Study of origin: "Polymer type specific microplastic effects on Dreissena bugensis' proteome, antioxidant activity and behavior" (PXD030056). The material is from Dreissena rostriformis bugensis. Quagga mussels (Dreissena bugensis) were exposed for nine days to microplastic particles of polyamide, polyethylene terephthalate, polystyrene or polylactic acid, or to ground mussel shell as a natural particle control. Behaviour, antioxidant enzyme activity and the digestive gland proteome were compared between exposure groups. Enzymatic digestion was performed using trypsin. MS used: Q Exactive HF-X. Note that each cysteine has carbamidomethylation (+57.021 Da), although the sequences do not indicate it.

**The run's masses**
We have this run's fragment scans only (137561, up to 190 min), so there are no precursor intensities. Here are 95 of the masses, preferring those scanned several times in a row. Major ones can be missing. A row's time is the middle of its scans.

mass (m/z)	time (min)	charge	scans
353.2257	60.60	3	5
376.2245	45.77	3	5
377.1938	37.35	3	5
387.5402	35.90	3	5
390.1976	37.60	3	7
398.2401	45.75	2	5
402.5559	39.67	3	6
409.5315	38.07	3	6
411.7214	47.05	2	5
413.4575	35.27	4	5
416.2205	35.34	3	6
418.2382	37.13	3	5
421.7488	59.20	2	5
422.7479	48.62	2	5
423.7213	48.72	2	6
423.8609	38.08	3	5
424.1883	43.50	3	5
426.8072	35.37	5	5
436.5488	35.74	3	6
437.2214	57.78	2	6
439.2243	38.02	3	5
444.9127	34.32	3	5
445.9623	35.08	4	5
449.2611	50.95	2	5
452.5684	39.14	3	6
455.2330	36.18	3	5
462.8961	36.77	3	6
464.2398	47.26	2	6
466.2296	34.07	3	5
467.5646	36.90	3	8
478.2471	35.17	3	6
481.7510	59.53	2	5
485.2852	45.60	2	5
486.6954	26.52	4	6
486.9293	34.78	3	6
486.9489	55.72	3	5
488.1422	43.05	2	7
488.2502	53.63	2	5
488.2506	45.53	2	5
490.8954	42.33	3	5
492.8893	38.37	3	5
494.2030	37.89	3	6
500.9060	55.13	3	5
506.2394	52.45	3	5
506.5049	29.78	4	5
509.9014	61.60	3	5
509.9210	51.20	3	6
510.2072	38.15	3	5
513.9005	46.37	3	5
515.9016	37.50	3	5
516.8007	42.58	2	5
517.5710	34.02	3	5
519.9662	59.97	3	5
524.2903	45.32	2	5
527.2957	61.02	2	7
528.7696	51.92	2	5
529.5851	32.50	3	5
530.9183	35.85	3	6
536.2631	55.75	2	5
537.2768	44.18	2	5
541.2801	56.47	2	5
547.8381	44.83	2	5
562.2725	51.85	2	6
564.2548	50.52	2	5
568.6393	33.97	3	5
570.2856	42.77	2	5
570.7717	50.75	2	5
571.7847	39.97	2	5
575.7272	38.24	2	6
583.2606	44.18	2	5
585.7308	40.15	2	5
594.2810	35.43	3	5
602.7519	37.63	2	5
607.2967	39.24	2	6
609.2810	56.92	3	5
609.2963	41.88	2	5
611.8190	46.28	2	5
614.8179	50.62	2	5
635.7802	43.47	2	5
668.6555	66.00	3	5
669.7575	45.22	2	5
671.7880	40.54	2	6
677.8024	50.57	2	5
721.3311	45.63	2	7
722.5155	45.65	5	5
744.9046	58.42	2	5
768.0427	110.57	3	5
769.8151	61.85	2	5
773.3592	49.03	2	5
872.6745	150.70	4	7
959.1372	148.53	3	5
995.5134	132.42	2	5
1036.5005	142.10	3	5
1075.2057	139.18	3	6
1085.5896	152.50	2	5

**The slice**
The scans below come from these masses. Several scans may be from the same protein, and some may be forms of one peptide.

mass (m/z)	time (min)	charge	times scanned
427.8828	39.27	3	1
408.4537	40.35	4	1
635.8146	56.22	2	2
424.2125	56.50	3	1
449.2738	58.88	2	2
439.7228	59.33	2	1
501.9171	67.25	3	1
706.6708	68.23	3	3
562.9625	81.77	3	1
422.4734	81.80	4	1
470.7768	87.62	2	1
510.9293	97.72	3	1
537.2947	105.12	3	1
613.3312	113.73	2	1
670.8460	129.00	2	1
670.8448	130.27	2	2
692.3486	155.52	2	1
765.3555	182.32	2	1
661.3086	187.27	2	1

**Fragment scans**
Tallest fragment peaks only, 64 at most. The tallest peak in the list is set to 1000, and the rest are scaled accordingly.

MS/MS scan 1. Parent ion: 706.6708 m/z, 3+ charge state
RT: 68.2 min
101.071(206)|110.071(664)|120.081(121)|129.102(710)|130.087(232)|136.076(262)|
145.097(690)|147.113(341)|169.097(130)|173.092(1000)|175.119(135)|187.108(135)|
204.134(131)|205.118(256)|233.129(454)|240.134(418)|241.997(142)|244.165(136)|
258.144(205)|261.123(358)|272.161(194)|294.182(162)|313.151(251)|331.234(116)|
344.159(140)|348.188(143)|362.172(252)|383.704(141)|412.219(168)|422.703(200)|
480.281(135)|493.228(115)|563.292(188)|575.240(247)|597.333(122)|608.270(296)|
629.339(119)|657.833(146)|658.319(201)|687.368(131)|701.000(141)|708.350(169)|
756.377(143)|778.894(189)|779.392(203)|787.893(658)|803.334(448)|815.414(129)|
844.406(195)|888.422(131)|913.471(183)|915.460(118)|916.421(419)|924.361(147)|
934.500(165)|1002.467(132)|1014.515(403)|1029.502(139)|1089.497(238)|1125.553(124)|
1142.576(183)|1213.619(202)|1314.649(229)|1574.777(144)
Peak annotations: 147.113: y1+ +K | 204.134: y2+ +G | 348.188: y4+ +GS | 608.270: y6+ +ME | 844.406: y8+ +HV | 422.703: y8++ | 1002.467: y10+ +GT | 1089.497: y11+ +S | 187.108: b2+ +SV | 129.102: y1-H2O+ | 130.087: y1-NH3+ | 493.228: y10-NH3++ | 169.097: b2-H2O+ | 110.071: Imm-H
Best match: SVDRDPMLLSGTHVMEGSGK via the M+2 peak - 85%
Source protein: Cation-transporting P-type ATPase N-terminal domain-containing protein (DPMN_121501, A0A9D4JTL6, Dreissena polymorpha)

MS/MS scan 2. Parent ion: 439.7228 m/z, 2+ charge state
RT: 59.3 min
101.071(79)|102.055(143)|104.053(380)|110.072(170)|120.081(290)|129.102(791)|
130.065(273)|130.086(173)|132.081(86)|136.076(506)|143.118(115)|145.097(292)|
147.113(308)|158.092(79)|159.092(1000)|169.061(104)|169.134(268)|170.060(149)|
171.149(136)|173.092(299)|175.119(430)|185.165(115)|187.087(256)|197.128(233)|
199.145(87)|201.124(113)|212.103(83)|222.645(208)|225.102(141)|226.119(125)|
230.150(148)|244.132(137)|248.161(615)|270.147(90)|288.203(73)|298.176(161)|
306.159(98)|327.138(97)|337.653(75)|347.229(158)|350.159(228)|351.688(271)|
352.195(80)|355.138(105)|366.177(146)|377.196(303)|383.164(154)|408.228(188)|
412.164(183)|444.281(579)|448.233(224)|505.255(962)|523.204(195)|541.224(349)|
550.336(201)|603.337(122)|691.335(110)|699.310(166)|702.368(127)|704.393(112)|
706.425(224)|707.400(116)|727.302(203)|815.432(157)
Peak annotations: 147.113: y1+ +K | 347.229: y3+ +LS | 129.102: y1-H2O+ | 130.086: y1-NH3+
Best match: KGADCLSK - 45% or SIETCLR - 5%
More than one peptide fits the precursor and some of the fragments.
Source protein: AAA+ ATPase domain-containing protein (DPMN_081085, A0A9D3Y6R6, Dreissena polymorpha), if the peptide is right

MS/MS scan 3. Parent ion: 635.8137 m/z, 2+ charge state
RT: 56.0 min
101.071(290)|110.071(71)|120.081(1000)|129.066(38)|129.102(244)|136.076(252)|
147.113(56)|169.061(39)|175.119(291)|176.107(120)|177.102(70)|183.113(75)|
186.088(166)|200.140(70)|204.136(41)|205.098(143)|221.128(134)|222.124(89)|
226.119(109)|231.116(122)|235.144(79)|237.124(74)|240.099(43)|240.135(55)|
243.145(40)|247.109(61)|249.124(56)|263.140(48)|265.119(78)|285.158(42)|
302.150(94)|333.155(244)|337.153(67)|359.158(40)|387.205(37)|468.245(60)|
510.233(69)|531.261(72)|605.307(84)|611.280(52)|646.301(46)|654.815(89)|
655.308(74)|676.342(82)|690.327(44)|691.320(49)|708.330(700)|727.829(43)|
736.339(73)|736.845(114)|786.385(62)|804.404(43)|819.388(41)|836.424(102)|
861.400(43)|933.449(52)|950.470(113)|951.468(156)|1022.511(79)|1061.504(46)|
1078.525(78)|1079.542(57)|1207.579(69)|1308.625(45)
Peak annotations: 147.113: y1+ +K | 204.136: y2+ +G | 468.245: y4+ +YT | 605.307: y5+ +H | 676.342: y6+ +A | 804.404: y7+ +Q | 951.468: y8+ +F | 1022.511: y9+ +A | 249.124: b2+ +FT | 129.102: y1-H2O+ | 786.385: y7-H2O+ | 933.449: y8-H2O+ | 231.116: b2-H2O+ | 302.150: b3-H2O+ | 221.128: a2+ | 101.071: Imm-Q | 110.071: Imm-H | 120.081: Imm-F | 136.076: Imm-Y
Best match: FTAFQAHYTGK - 99%
Source protein: NodB homology domain-containing protein (DPMN_078222, A0A9D3YNE7, Dreissena polymorpha)

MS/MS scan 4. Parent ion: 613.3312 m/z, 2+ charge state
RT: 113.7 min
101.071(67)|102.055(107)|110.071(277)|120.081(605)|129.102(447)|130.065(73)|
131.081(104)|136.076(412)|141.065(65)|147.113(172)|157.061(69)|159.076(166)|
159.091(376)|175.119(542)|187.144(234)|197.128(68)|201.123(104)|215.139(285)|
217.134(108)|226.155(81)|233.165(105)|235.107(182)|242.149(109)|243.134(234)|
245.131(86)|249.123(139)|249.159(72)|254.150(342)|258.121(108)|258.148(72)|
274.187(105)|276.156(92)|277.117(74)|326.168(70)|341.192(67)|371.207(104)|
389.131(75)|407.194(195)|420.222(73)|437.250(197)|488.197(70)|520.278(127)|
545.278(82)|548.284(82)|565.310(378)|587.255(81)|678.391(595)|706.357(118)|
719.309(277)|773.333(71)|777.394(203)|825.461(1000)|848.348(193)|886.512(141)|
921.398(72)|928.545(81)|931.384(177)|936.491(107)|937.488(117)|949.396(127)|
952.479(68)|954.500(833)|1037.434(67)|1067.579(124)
Peak annotations: 175.119: y1+ +R | 274.187: y2+ +V | 437.250: y3+ +Y | 565.310: y4+ +Q | 678.391: y5+ +L | 825.461: y6+ +F | 954.500: y7+ +E | 1067.579: y8+ +I | 159.076: b2+ +GT | 952.479: b8+ | 420.222: y3-NH3+ | 548.284: y4-NH3+ | 936.491: y7-H2O+ | 141.065: b2-H2O+ | 254.150: b3-H2O+ | 131.081: a2+ | 187.144: int(TI-CO) | 197.128: int(TI-H2O) | 215.139: int(TI) | 242.149: int(LQ) | 243.134: int(IE) | 249.123: int(EF-CO) | 277.117: int(EF) | 101.071: Imm-Q | 102.055: Imm-E | 120.081: Imm-F | 136.076: Imm-Y | 937.488: y7-H2O+ iso1
Best match: GTIEFLQYVR - 99%
Source protein: NodB homology domain-containing protein (DPMN_078222, A0A9D3YNE7, Dreissena polymorpha)

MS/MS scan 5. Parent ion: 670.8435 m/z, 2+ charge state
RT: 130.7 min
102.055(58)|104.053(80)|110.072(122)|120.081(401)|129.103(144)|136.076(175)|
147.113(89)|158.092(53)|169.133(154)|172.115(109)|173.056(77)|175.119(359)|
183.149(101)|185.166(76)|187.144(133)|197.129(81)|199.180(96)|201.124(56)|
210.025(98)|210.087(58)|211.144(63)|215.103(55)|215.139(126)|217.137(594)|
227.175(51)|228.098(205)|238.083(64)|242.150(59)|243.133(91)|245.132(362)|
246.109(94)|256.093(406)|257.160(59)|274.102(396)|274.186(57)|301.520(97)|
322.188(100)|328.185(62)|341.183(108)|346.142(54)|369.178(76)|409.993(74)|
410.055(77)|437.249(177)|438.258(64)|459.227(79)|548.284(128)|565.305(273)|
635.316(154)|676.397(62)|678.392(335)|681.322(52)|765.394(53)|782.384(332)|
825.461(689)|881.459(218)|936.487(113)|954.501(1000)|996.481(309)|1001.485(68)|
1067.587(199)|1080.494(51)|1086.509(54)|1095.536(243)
Against scan 4, this peptide measures about 115.02 Da heavier. Shared peaks include that scan's y1+, y2+, y3+, y4+, y5+, y6+, y7+ and y8+. Shifted by that mass: scan 4's b2+ to 274.102 (b3+ here).
Peak annotations: 175.119: y1+ +R | 274.186: y2+ +V | 437.249: y3+ +Y | 565.305: y4+ +Q | 678.392: y5+ +L | 825.461: y6+ +F | 954.501: y7+ +E | 1067.587: y8+ +I | 173.056: b2+ +DG | 274.102: b3+ +T | 158.092: y1-NH3+ | 257.160: y2-NH3+ | 548.284: y4-NH3+ | 936.487: y7-H2O+ | 256.093: b3-H2O+ | 369.178: b4-H2O+ | 246.109: a3+ | 187.144: int(TI-CO) | 197.129: int(TI-H2O) | 215.139: int(TI) | 242.150: int(LQ) | 243.133: int(IE) | 102.055: Imm-E | 120.081: Imm-F | 136.076: Imm-Y
Best match: DGTIEFLQYVR - 99%
Source protein: NodB homology domain-containing protein (DPMN_078222, A0A9D3YNE7, Dreissena polymorpha)

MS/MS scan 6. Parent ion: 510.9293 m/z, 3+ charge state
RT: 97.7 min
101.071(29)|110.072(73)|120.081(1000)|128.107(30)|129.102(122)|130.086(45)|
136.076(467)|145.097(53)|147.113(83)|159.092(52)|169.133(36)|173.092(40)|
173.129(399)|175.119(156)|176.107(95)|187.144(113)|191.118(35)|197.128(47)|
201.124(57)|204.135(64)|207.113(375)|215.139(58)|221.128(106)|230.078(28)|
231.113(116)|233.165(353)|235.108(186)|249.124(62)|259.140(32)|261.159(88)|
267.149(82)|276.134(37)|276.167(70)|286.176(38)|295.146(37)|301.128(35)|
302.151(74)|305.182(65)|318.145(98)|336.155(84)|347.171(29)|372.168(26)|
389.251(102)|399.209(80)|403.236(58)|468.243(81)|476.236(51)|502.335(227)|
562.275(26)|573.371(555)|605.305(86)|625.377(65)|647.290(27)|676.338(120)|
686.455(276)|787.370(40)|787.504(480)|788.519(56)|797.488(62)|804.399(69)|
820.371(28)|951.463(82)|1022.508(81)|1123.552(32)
Against scan 3, this peptide measures about 260.15 Da heavier. Recurring here: scan 3's y1+, y2+, y4+, y5+, y6+, y7+, y8+ and y9+.
Peak annotations: 147.113: y1+ +K | 204.135: y2+ +G | 305.182: y3+ +T | 468.243: y4+ +Y | 605.305: y5+ +H | 676.338: y6+ +A | 804.399: y7+ +Q | 951.463: y8+ +F | 476.236: y8++ | 1022.508: y9+ +A | 1123.552: y10+ +T | 562.275: y10++ | 261.159: b2+ +LF | 129.102: y1-H2O+ | 130.086: y1-NH3+ | 787.370: y7-NH3+ | 233.165: a2+ | 347.171: int(AFQ) | 372.168: int(AHY) | 101.071: Imm-Q | 110.072: Imm-H | 120.081: Imm-F | 136.076: Imm-Y
Best match: LFFTAFQAHYTGK - 99%
Source protein: NodB homology domain-containing protein (DPMN_078222, A0A9D3YNE7, Dreissena polymorpha)

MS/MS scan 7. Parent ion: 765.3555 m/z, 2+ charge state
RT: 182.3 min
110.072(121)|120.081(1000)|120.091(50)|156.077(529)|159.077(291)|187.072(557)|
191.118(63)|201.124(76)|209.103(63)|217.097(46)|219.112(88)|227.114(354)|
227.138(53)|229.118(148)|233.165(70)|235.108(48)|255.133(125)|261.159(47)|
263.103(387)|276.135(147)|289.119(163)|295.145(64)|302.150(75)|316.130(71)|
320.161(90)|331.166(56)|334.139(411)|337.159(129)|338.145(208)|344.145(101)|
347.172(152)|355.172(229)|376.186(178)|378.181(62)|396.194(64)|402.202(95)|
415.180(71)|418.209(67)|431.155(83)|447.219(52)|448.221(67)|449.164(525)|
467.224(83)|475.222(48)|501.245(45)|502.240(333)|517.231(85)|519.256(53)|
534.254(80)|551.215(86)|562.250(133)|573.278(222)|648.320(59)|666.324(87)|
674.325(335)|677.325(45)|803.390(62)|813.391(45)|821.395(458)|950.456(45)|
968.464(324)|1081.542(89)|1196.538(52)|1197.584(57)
Peak annotations: 156.077: y1+ +H | 227.114: y2+ +A | 355.172: y3+ +Q | 502.240: y4+ +F | 573.278: y5+ +A | 674.325: y6+ +T | 821.395: y7+ +F | 968.464: y8+ +F | 1081.542: y9+ +L | 187.072: b2+ +DA | 334.139: b3+ +F | 449.164: b4+ +D | 562.250: b5+ +L | 209.103: y2-H2O+ | 337.159: y3-H2O+ | 338.145: y3-NH3+ | 803.390: y7-H2O+ | 950.456: y8-H2O+ | 316.130: b3-H2O+ | 431.155: b4-H2O+ | 159.077: a2+ | 534.254: a5+ | 191.118: int(AF-CO) | 201.124: int(DL-CO) | 219.112: int(AF) | 229.118: int(DL) | 233.165: int(LF-CO) | 235.108: int(FD-CO) | 261.159: int(LF) | 263.103: int(FD) | 276.135: int(FQ) | 295.145: int(FF) | 302.150: int(FTA-H2O) | 320.161: int(FTA) | 347.172: int(AFQ) | 376.186: int(FDL) | 378.181: int(FFT-H2O) | 396.194: int(FFT) | 418.209: int(AFQA) | 448.221: int(TAFQ) | 110.072: Imm-H | 120.081: Imm-F
Best match: DAFDLFFTAFQAH - 99%
Source protein: NodB homology domain-containing protein (DPMN_078222, A0A9D3YNE7, Dreissena polymorpha)

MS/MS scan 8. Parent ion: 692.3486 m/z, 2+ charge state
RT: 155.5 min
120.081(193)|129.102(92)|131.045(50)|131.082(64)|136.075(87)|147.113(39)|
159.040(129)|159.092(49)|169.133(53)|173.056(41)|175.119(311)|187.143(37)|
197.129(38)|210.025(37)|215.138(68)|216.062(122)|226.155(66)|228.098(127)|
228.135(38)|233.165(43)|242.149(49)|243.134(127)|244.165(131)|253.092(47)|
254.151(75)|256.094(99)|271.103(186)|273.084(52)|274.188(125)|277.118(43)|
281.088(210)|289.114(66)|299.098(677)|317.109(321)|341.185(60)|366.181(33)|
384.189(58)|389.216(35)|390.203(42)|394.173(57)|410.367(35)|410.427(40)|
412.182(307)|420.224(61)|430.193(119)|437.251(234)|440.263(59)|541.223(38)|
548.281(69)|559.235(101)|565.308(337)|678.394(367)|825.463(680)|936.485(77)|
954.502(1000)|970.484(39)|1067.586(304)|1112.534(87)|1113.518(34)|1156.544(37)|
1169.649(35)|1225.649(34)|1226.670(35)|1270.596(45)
Against scan 5, this peptide measures about 43.01 Da heavier. Shared peaks include that scan's y1+, y2+, y3+, y4+, y5+, y6+, y7+ and y8+. Moved by the same mass: that scan's b2+ to 216.062, b3+ to 317.109.
Peak annotations: 175.119: y1+ +R | 274.188: y2+ +V | 437.251: y3+ +Y | 565.308: y4+ +Q | 678.394: y5+ +L | 825.463: y6+ +F | 954.502: y7+ +E | 1067.586: y8+ +I | 1225.649: y10+ +GT | 159.040: b1+ +[Carbamyl]-D | 216.062: b2+ +G | 317.109: b3+ +T | 430.193: b4+ +I | 559.235: b5+ +E | 420.224: y3-NH3+ | 548.281: y4-NH3+ | 936.485: y7-H2O+ | 299.098: b3-H2O+ | 412.182: b4-H2O+ | 541.223: b5-H2O+ | 131.045: a1+ | 289.114: a3+ | 187.143: int(TI-CO) | 197.129: int(TI-H2O) | 215.138: int(TI) | 242.149: int(LQ) | 243.134: int(IE) | 277.118: int(EF) | 389.216: int(FLQ) | 390.203: int(IEF) | 120.081: Imm-F | 136.075: Imm-Y
Best match: [Carbamyl]-DGTIEFLQYVR - 90%
Source protein: NodB homology domain-containing protein (DPMN_078222, A0A9D3YNE7, Dreissena polymorpha)

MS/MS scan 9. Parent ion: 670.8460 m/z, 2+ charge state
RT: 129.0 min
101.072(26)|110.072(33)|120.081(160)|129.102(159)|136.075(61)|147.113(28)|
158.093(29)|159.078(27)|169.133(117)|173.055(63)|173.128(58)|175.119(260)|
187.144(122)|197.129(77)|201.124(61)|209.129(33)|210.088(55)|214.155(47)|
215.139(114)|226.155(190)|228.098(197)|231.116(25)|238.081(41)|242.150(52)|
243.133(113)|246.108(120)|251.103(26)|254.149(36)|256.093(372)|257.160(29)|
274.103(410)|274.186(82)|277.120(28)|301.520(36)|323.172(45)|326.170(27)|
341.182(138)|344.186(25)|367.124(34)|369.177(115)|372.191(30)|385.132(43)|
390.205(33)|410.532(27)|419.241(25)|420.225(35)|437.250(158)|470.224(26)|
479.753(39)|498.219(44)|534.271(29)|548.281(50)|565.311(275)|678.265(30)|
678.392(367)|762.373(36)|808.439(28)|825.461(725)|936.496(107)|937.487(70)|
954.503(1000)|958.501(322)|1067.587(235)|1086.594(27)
The same precursor as scan 5, but 2 min earlier. The peaks in common include that scan's y1+, y2+, y3+, y4+, y5+, y6+, y7+ and y8+.
Peak annotations: 175.119: y1+ +R | 274.186: y2+ +V | 437.250: y3+ +Y | 565.311: y4+ +Q | 678.392: y5+ +L | 825.461: y6+ +F | 954.503: y7+ +E | 1067.587: y8+ +I | 173.055: b2+ +DG | 274.103: b3+ +T | 158.093: y1-NH3+ | 257.160: y2-NH3+ | 419.241: y3-H2O+ | 420.225: y3-NH3+ | 548.281: y4-NH3+ | 808.439: y6-NH3+ | 936.496: y7-H2O+ | 256.093: b3-H2O+ | 369.177: b4-H2O+ | 498.219: b5-H2O+ | 246.108: a3+ | 159.078: int(GT) | 187.144: int(TI-CO) | 197.129: int(TI-H2O) | 214.155: int(LQ-CO) | 215.139: int(TI) | 242.150: int(LQ) | 243.133: int(IE) | 277.120: int(EF) | 372.191: int(IEF-H2O) | 390.205: int(IEF) | 101.072: Imm-Q | 120.081: Imm-F | 136.075: Imm-Y
Best match: DGTIEFLQYVR - 99%
Source protein: NodB homology domain-containing protein (DPMN_078222, A0A9D3YNE7, Dreissena polymorpha)

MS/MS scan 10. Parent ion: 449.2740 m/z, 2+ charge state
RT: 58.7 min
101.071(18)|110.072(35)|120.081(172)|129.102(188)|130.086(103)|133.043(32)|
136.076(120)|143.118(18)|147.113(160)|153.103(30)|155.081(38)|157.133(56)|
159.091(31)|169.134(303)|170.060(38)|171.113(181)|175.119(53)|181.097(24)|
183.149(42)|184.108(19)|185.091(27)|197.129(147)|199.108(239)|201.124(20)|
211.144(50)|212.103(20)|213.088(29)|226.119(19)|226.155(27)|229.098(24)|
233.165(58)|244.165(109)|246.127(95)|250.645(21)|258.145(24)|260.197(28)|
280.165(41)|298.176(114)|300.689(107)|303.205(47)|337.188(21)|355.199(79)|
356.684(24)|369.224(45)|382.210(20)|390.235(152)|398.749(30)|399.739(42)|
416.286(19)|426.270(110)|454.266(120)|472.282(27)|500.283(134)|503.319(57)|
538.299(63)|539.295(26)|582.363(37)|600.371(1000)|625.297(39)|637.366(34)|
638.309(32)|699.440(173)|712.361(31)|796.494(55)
Peak annotations: 147.113: y1+ +K | 303.205: y3+ +GV | 390.235: y4+ +S | 503.319: y5+ +L | 600.371: y6+ +P | 300.689: y6++ | 699.440: y7+ +V | 796.494: y8+ +P | 398.749: y8++ | 199.108: b2+ +TP | 298.176: b3+ +V | 129.102: y1-H2O+ | 130.086: y1-NH3+ | 582.363: y6-H2O+ | 181.097: b2-H2O+ | 280.165: b3-H2O+ | 171.113: a2+ | 169.134: int(PV-CO) | 183.149: int(PL-CO) | 197.129: int(PV) | 201.124: int(LS) | 211.144: int(PL) | 258.145: int(LSG) | 355.199: int(PLSG) | 454.266: int(PLSGV)
Best match: TPVPLSGVK - 99%
Source protein: NodB homology domain-containing protein (DPMN_078222, A0A9D3YNE7, Dreissena polymorpha)

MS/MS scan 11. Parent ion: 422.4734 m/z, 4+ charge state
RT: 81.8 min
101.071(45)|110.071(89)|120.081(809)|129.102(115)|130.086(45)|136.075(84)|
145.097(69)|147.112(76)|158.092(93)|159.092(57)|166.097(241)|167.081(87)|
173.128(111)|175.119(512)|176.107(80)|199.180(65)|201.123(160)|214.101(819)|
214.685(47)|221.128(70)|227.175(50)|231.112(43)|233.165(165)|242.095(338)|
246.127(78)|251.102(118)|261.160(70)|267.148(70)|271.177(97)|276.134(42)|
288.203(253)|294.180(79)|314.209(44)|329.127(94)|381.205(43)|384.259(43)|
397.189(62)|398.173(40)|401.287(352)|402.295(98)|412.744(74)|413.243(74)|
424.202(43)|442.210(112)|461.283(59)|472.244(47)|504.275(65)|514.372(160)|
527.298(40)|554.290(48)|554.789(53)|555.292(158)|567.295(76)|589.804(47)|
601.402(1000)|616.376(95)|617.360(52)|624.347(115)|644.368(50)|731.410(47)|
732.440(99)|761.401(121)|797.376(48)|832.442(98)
Compared with scan 6, the neutral mass is about 156.10 Da heavier. Shared peaks include that scan's b2+. Moved by the same mass, divided by the ion's charge: scan 6's y3+ to 461.283 (y4+ here), y4+ to 624.347 (y5+ here), y5+ to 761.401 (y6+ here), y6+ to 832.442 (y7+ here), y8++ to 554.290 (y9++ here).
Peak annotations: 175.119: y1+ +R | 461.283: y4+ +TGK | 624.347: y5+ +Y | 761.401: y6+ +H | 381.205: y6++ | 832.442: y7+ +A | 554.290: y9++ +FQ | 589.804: y10++ +A | 261.160: b2+ +LF | 158.092: y1-NH3+ | 472.244: y8-NH3++ | 233.165: a2+ | 101.071: Imm-Q | 110.071: Imm-H | 120.081: Imm-F | 136.075: Imm-Y | 554.789: y9++ iso1
Best match: LFFTAFQAHYTGKR - 99%
Source protein: NodB homology domain-containing protein (DPMN_078222, A0A9D3YNE7, Dreissena polymorpha)

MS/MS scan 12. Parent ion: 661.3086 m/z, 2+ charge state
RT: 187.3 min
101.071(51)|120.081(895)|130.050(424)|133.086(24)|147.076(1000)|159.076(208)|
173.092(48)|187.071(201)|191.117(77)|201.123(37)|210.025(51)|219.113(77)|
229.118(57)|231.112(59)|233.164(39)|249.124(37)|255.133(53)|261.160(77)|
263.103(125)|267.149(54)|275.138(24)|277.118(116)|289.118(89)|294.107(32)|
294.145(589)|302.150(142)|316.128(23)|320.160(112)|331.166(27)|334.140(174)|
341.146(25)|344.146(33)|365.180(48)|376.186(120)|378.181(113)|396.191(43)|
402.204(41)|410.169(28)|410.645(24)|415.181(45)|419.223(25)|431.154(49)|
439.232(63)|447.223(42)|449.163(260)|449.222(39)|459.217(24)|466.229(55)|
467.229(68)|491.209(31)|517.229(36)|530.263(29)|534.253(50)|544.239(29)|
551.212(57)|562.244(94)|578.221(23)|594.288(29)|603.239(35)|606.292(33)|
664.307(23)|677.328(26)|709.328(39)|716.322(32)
Compared with scan 7, this peptide measures about 208.09 Da lighter. The peaks in common include that scan's b2+, b3+ and b4+. Moved by the same mass: scan 7's y3+ to 147.076 (y1+ here), y4+ to 294.145 (y2+ here), y5+ to 365.180 (y3+ here), y6+ to 466.229 (y4+ here).
Peak annotations: 147.076: y1+ +Q | 294.145: y2+ +F | 365.180: y3+ +A | 466.229: y4+ +T | 187.071: b2+ +DA | 334.140: b3+ +F | 449.163: b4+ +D | 130.050: y1-NH3+ | 277.118: y2-NH3+ | 316.128: b3-H2O+ | 431.154: b4-H2O+ | 544.239: b5-H2O+ | 159.076: a2+ | 173.092: int(TA) | 191.117: int(AF-CO) | 201.123: int(DL-CO) | 219.113: int(AF) | 229.118: int(DL) | 231.112: int(FT-H2O) | 233.164: int(LF-CO) | 249.124: int(FT) | 261.160: int(LF) | 263.103: int(FD) | 302.150: int(FTA-H2O) | 320.160: int(FTA) | 376.186: int(FDL) | 378.181: int(FFT-H2O) | 396.191: int(FFT) | 447.223: int(AFDL) | 467.229: int(FFTA) | 101.071: Imm-Q | 120.081: Imm-F
Best match: DAFDLFFTAFQ - 99%
Source protein: NodB homology domain-containing protein (DPMN_078222, A0A9D3YNE7, Dreissena polymorpha)

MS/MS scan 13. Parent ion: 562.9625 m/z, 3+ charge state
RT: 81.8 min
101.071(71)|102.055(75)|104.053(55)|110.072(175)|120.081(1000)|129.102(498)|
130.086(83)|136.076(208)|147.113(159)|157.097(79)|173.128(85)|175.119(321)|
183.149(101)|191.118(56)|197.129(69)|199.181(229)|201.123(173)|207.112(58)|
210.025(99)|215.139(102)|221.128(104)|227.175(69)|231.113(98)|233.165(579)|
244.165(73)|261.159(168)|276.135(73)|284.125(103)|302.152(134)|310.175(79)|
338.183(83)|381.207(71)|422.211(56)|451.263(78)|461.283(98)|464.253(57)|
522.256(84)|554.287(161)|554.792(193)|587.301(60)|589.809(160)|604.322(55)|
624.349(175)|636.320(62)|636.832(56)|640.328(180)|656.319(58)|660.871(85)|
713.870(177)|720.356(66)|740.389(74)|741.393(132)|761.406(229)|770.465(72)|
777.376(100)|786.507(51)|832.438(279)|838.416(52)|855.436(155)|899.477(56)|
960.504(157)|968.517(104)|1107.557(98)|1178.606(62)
Same neutral mass as scan 11, at another charge and at about the same time. The peaks in common include scan 11's y1+, y4+, y5+, y6+, y6++, y7+, y9++ and y10++.
Peak annotations: 175.119: y1+ +R | 461.283: y4+ +TGK | 624.349: y5+ +Y | 761.406: y6+ +H | 381.207: y6++ | 832.438: y7+ +A | 960.504: y8+ +Q | 1107.557: y9+ +F | 554.287: y9++ | 1178.606: y10+ +A | 589.809: y10++ | 640.328: y11++ +T | 713.870: y12++ +F | 261.159: b2+ +LF | 855.436: b7+ | 838.416: b7-NH3+ | 233.165: a2+ | 276.135: int(FQ) | 101.071: Imm-Q | 110.072: Imm-H | 120.081: Imm-F | 136.076: Imm-Y | 554.792: y9++ iso1
Best match: LFFTAFQAHYTGKR - 99%
Source protein: NodB homology domain-containing protein (DPMN_078222, A0A9D3YNE7, Dreissena polymorpha)

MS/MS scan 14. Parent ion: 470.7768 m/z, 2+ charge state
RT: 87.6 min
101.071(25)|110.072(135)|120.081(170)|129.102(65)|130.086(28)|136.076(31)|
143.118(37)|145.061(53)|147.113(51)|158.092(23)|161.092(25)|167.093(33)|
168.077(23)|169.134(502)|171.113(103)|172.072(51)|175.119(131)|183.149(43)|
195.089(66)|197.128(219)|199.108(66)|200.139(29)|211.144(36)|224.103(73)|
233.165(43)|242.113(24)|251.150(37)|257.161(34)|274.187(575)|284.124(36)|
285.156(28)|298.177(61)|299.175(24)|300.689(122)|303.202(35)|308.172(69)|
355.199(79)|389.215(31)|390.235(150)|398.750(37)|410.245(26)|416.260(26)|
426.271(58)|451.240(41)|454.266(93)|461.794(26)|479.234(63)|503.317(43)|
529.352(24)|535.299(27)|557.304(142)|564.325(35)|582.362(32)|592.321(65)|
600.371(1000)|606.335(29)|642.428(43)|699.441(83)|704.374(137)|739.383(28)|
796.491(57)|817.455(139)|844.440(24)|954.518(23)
Compared with scan 10, this peptide measures about 43.01 Da heavier. Shared peaks include that scan's y3+, y4+, y5+, y6+, y6++, y7+, y8+ and y8++. Shifted by that mass: scan 10's b2+ to 242.113.
Peak annotations: 147.113: y1+ +K | 303.202: y3+ +GV | 390.235: y4+ +S | 503.317: y5+ +L | 600.371: y6+ +P | 300.689: y6++ | 699.441: y7+ +V | 796.491: y8+ +P | 398.750: y8++ | 145.061: b1+ +[Carbamyl]-T | 242.113: b2+ +P | 129.102: y1-H2O+ | 130.086: y1-NH3+ | 582.362: y6-H2O+ | 224.103: b2-H2O+ | 298.177: int(PLS) | 355.199: int(PLSG) | 454.266: int(PLSGV)
Best match: [Carbamyl]-TPVPLSGVK - 90%
Source protein: NodB homology domain-containing protein (DPMN_078222, A0A9D3YNE7, Dreissena polymorpha)

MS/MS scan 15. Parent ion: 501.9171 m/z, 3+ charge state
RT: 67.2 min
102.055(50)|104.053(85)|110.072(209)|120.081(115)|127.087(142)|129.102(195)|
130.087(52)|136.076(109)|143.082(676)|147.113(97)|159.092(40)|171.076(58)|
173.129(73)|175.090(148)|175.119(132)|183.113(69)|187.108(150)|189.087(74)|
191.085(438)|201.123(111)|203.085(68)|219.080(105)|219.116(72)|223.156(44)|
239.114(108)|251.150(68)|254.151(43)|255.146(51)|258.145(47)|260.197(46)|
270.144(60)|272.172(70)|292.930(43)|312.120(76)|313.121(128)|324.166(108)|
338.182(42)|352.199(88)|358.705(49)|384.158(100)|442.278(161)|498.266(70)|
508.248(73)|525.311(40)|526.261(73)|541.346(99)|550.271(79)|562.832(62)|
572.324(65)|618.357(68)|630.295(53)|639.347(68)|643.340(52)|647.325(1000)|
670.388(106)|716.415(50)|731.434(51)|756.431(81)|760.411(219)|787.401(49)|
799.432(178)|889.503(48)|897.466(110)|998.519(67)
Peak annotations: 175.119: y1+ +R | 550.271: y5+ | 647.325: y6+ +P | 324.166: y6++ | 760.411: y7+ +L | 897.466: y8+ +H | 998.519: y9+ +T | 643.340: y12++ +STV | 219.080: b2+ +SM | 630.295: y6-NH3+ | 191.085: a2+ | 338.182: int(VTH) | 352.199: int(THL) | 104.053: Imm-M | 110.072: Imm-H | 120.081: Imm-F
Best match: SMSTVTHLPGGNFR - 99%
Source protein: Cation-transporting P-type ATPase N-terminal domain-containing protein (DPMN_121501, A0A9D4JTL6, Dreissena polymorpha)

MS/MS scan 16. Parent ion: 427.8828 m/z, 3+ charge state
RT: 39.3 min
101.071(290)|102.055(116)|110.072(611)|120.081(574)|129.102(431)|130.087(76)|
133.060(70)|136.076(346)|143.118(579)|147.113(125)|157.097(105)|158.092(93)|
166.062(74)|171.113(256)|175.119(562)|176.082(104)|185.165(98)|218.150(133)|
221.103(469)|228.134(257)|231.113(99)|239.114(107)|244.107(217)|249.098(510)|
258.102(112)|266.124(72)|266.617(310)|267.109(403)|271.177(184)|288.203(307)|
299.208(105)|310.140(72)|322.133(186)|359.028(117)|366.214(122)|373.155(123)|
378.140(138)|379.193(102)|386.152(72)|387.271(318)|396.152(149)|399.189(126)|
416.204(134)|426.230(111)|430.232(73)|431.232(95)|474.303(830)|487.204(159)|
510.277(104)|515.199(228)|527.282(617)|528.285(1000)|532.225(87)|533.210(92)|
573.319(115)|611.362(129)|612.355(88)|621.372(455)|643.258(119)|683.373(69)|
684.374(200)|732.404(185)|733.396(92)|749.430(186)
Peak annotations: 175.119: y1+ +R | 288.203: y2+ +I | 387.271: y3+ +V | 474.303: y4+ +S | 621.372: y5+ +F | 749.430: y6+ +Q | 267.109: b2+ +EH | 396.152: b3+ +E | 533.210: b4+ +H | 158.092: y1-NH3+ | 271.177: y2-NH3+ | 732.404: y6-NH3+ | 366.214: y6-H2O++ | 249.098: b2-H2O+ | 378.140: b3-H2O+ | 515.199: b4-H2O+ | 258.102: b4-H2O++ | 643.258: b5-H2O+ | 322.133: b5-H2O++ | 102.055: a1+ | 239.114: a2+ | 266.124: int(HQ) | 532.225: int(HEHQ) | 101.071: Imm-Q | 110.072: Imm-H | 120.081: Imm-F
Best match: EHEHQFSVIR - 99%
Source protein: Cation-transporting P-type ATPase N-terminal domain-containing protein (DPMN_121501, A0A9D4JTL6, Dreissena polymorpha)

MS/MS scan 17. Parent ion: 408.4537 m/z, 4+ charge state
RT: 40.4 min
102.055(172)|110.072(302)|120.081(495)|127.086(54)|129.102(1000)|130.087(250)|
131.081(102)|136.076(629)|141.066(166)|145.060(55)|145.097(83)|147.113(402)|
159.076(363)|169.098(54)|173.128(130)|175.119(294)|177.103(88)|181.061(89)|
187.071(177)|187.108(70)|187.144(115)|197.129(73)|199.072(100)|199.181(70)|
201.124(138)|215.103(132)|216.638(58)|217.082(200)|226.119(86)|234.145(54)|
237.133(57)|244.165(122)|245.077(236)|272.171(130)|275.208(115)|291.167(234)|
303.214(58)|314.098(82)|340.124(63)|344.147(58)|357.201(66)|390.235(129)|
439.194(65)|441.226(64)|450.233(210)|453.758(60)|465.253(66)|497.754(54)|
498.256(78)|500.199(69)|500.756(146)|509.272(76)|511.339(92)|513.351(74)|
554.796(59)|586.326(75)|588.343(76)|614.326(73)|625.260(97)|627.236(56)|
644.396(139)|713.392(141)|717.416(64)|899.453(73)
Peak annotations: 147.113: y1+ +K | 275.208: y2+ +K | 511.339: y4+ +HV | 713.392: y6+ +SD | 357.201: y6++ | 899.453: y8+ +GE | 450.233: y8++ | 500.756: y9++ +T | 215.103: b2+ +VD | 344.147: b3+ +E | 129.102: y1-H2O+ | 130.087: y1-NH3+ | 441.226: y8-H2O++ | 500.199: b5-H2O+ | 187.108: a2+ | 340.124: int(SDH) | 439.194: int(SDHV) | 102.055: Imm-E | 110.072: Imm-H
Best match: VDESSLTGESDHVKK - 99%
Source protein: Cation-transporting P-type ATPase N-terminal domain-containing protein (DPMN_121501, A0A9D4JTL6, Dreissena polymorpha)

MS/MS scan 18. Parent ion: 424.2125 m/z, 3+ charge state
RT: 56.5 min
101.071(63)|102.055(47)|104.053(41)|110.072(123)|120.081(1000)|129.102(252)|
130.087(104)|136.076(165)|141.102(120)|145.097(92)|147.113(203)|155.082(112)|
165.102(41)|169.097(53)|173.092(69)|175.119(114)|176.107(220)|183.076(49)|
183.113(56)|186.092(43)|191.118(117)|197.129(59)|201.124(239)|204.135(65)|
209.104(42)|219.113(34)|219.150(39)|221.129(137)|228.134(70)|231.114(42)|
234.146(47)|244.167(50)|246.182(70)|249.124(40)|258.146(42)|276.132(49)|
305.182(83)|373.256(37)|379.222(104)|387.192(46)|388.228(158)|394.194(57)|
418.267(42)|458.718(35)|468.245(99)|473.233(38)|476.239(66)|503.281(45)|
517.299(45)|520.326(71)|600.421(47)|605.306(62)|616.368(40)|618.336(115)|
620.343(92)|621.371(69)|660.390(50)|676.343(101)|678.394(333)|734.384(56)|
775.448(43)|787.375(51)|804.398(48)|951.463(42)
The same neutral mass as scan 3, at another charge and at about the same time. Shared peaks include that scan's b2+, y1+, y2+, y4+, y5+, y6+, y7+ and y8+.
Peak annotations: 147.113: y1+ +K | 204.135: y2+ +G | 305.182: y3+ +T | 468.245: y4+ +Y | 605.306: y5+ +H | 676.343: y6+ +A | 804.398: y7+ +Q | 951.463: y8+ +F | 476.239: y8++ | 249.124: b2+ +FT | 129.102: y1-H2O+ | 130.087: y1-NH3+ | 787.375: y7-NH3+ | 394.194: y7-NH3++ | 231.114: b2-H2O+ | 221.129: a2+ | 145.097: int(TA-CO) | 155.082: int(TA-H2O) | 173.092: int(TA) | 191.118: int(AF-CO) | 209.104: int(AH) | 219.113: int(AF) | 276.132: int(FQ) | 101.071: Imm-Q | 110.072: Imm-H | 120.081: Imm-F | 136.076: Imm-Y
Best match: FTAFQAHYTGK - 99%
Source protein: NodB homology domain-containing protein (DPMN_078222, A0A9D3YNE7, Dreissena polymorpha)

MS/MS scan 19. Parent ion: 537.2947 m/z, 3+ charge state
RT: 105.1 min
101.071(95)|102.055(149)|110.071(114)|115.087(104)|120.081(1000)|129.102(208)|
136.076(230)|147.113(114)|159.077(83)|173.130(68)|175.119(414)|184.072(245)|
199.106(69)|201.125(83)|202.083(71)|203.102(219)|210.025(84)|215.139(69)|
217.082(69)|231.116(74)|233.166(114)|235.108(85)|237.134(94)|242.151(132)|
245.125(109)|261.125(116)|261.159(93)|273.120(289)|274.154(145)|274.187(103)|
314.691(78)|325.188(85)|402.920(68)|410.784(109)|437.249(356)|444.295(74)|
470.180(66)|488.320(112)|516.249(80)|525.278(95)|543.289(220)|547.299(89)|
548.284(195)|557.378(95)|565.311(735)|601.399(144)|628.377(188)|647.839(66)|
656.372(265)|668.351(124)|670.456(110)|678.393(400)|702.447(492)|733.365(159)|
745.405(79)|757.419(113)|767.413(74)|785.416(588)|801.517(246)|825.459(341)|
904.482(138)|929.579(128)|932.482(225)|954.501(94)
Against scan 9, this peptide measures about 269.18 Da heavier. Shared peaks include scan 9's y1+, y2+, y3+, y4+, y5+, y6+ and y7+. Shifted by that mass: scan 9's b3+ to 543.289 (b5+ here).
Peak annotations: 175.119: y1+ +R | 274.187: y2+ +V | 437.249: y3+ +Y | 565.311: y4+ +Q | 678.393: y5+ +L | 825.459: y6+ +F | 954.501: y7+ +E | 543.289: b5+ | 656.372: b6+ +I | 785.416: b7+ +E | 932.482: b8+ +F | 547.299: y4-H2O+ | 548.284: y4-NH3+ | 525.278: b5-H2O+ | 628.377: a6+ | 757.419: a7+ | 904.482: a8+ | 159.077: int(GT) | 215.139: int(TI) | 233.166: int(FL-CO) | 242.151: int(LQ) | 261.159: int(FL) | 101.071: Imm-Q | 102.055: Imm-E | 120.081: Imm-F | 136.076: Imm-Y
Best match: LRDGTIEFLQYVR - 99%
Source protein: NodB homology domain-containing protein (DPMN_078222, A0A9D3YNE7, Dreissena polymorpha)

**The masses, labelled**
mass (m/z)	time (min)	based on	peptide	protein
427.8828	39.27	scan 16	EHEHQFSVIR	Cation-transporting P-type ATPase N-terminal domain-containing protein (A0A9D4JTL6)
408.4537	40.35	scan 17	VDESSLTGESDHVKK	Cation-transporting P-type ATPase N-terminal domain-containing protein (A0A9D4JTL6)
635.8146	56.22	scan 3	FTAFQAHYTGK	NodB homology domain-containing protein (A0A9D3YNE7)
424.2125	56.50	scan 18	FTAFQAHYTGK	NodB homology domain-containing protein (A0A9D3YNE7)
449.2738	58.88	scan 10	TPVPLSGVK	NodB homology domain-containing protein (A0A9D3YNE7)
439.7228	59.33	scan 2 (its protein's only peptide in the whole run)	KGADCLSK (only a guess)	AAA+ ATPase domain-containing protein (A0A9D3Y6R6), if the peptide is right (rests on one peptide)
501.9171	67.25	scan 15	SMSTVTHLPGGNFR	Cation-transporting P-type ATPase N-terminal domain-containing protein (A0A9D4JTL6)
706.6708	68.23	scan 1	SVDRDPMLLSGTHVMEGSGK via the M+2 peak	Cation-transporting P-type ATPase N-terminal domain-containing protein (A0A9D4JTL6)
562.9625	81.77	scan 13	LFFTAFQAHYTGKR	NodB homology domain-containing protein (A0A9D3YNE7)
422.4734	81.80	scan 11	LFFTAFQAHYTGKR	NodB homology domain-containing protein (A0A9D3YNE7)
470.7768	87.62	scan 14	[Carbamyl]-TPVPLSGVK	NodB homology domain-containing protein (A0A9D3YNE7)
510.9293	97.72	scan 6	LFFTAFQAHYTGK	NodB homology domain-containing protein (A0A9D3YNE7)
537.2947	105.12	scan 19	LRDGTIEFLQYVR	NodB homology domain-containing protein (A0A9D3YNE7)
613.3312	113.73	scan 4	GTIEFLQYVR	NodB homology domain-containing protein (A0A9D3YNE7)
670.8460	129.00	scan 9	DGTIEFLQYVR	NodB homology domain-containing protein (A0A9D3YNE7)
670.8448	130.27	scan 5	DGTIEFLQYVR	NodB homology domain-containing protein (A0A9D3YNE7)
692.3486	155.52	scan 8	[Carbamyl]-DGTIEFLQYVR	NodB homology domain-containing protein (A0A9D3YNE7)
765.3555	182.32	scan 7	DAFDLFFTAFQAH	NodB homology domain-containing protein (A0A9D3YNE7)
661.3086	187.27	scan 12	DAFDLFFTAFQ	NodB homology domain-containing protein (A0A9D3YNE7)

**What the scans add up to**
- Scans 1, 15, 16 and 17: 4 peptides of Cation-transporting P-type ATPase N-terminal domain-containing protein (DPMN_121501, A0A9D4JTL6, Dreissena polymorpha). These scans cover residues 302-311, 351-385 and 729-742 of its 969 residues.
- Scans 3, 4, 5, 6, 7, 8, 9, 10, 11, 12, 13, 14, 18 and 19: 9 peptides of NodB homology domain-containing protein (DPMN_078222, A0A9D3YNE7, Dreissena polymorpha). These scans cover residues 244-261, 278-290 and 311-319 of its 327 residues.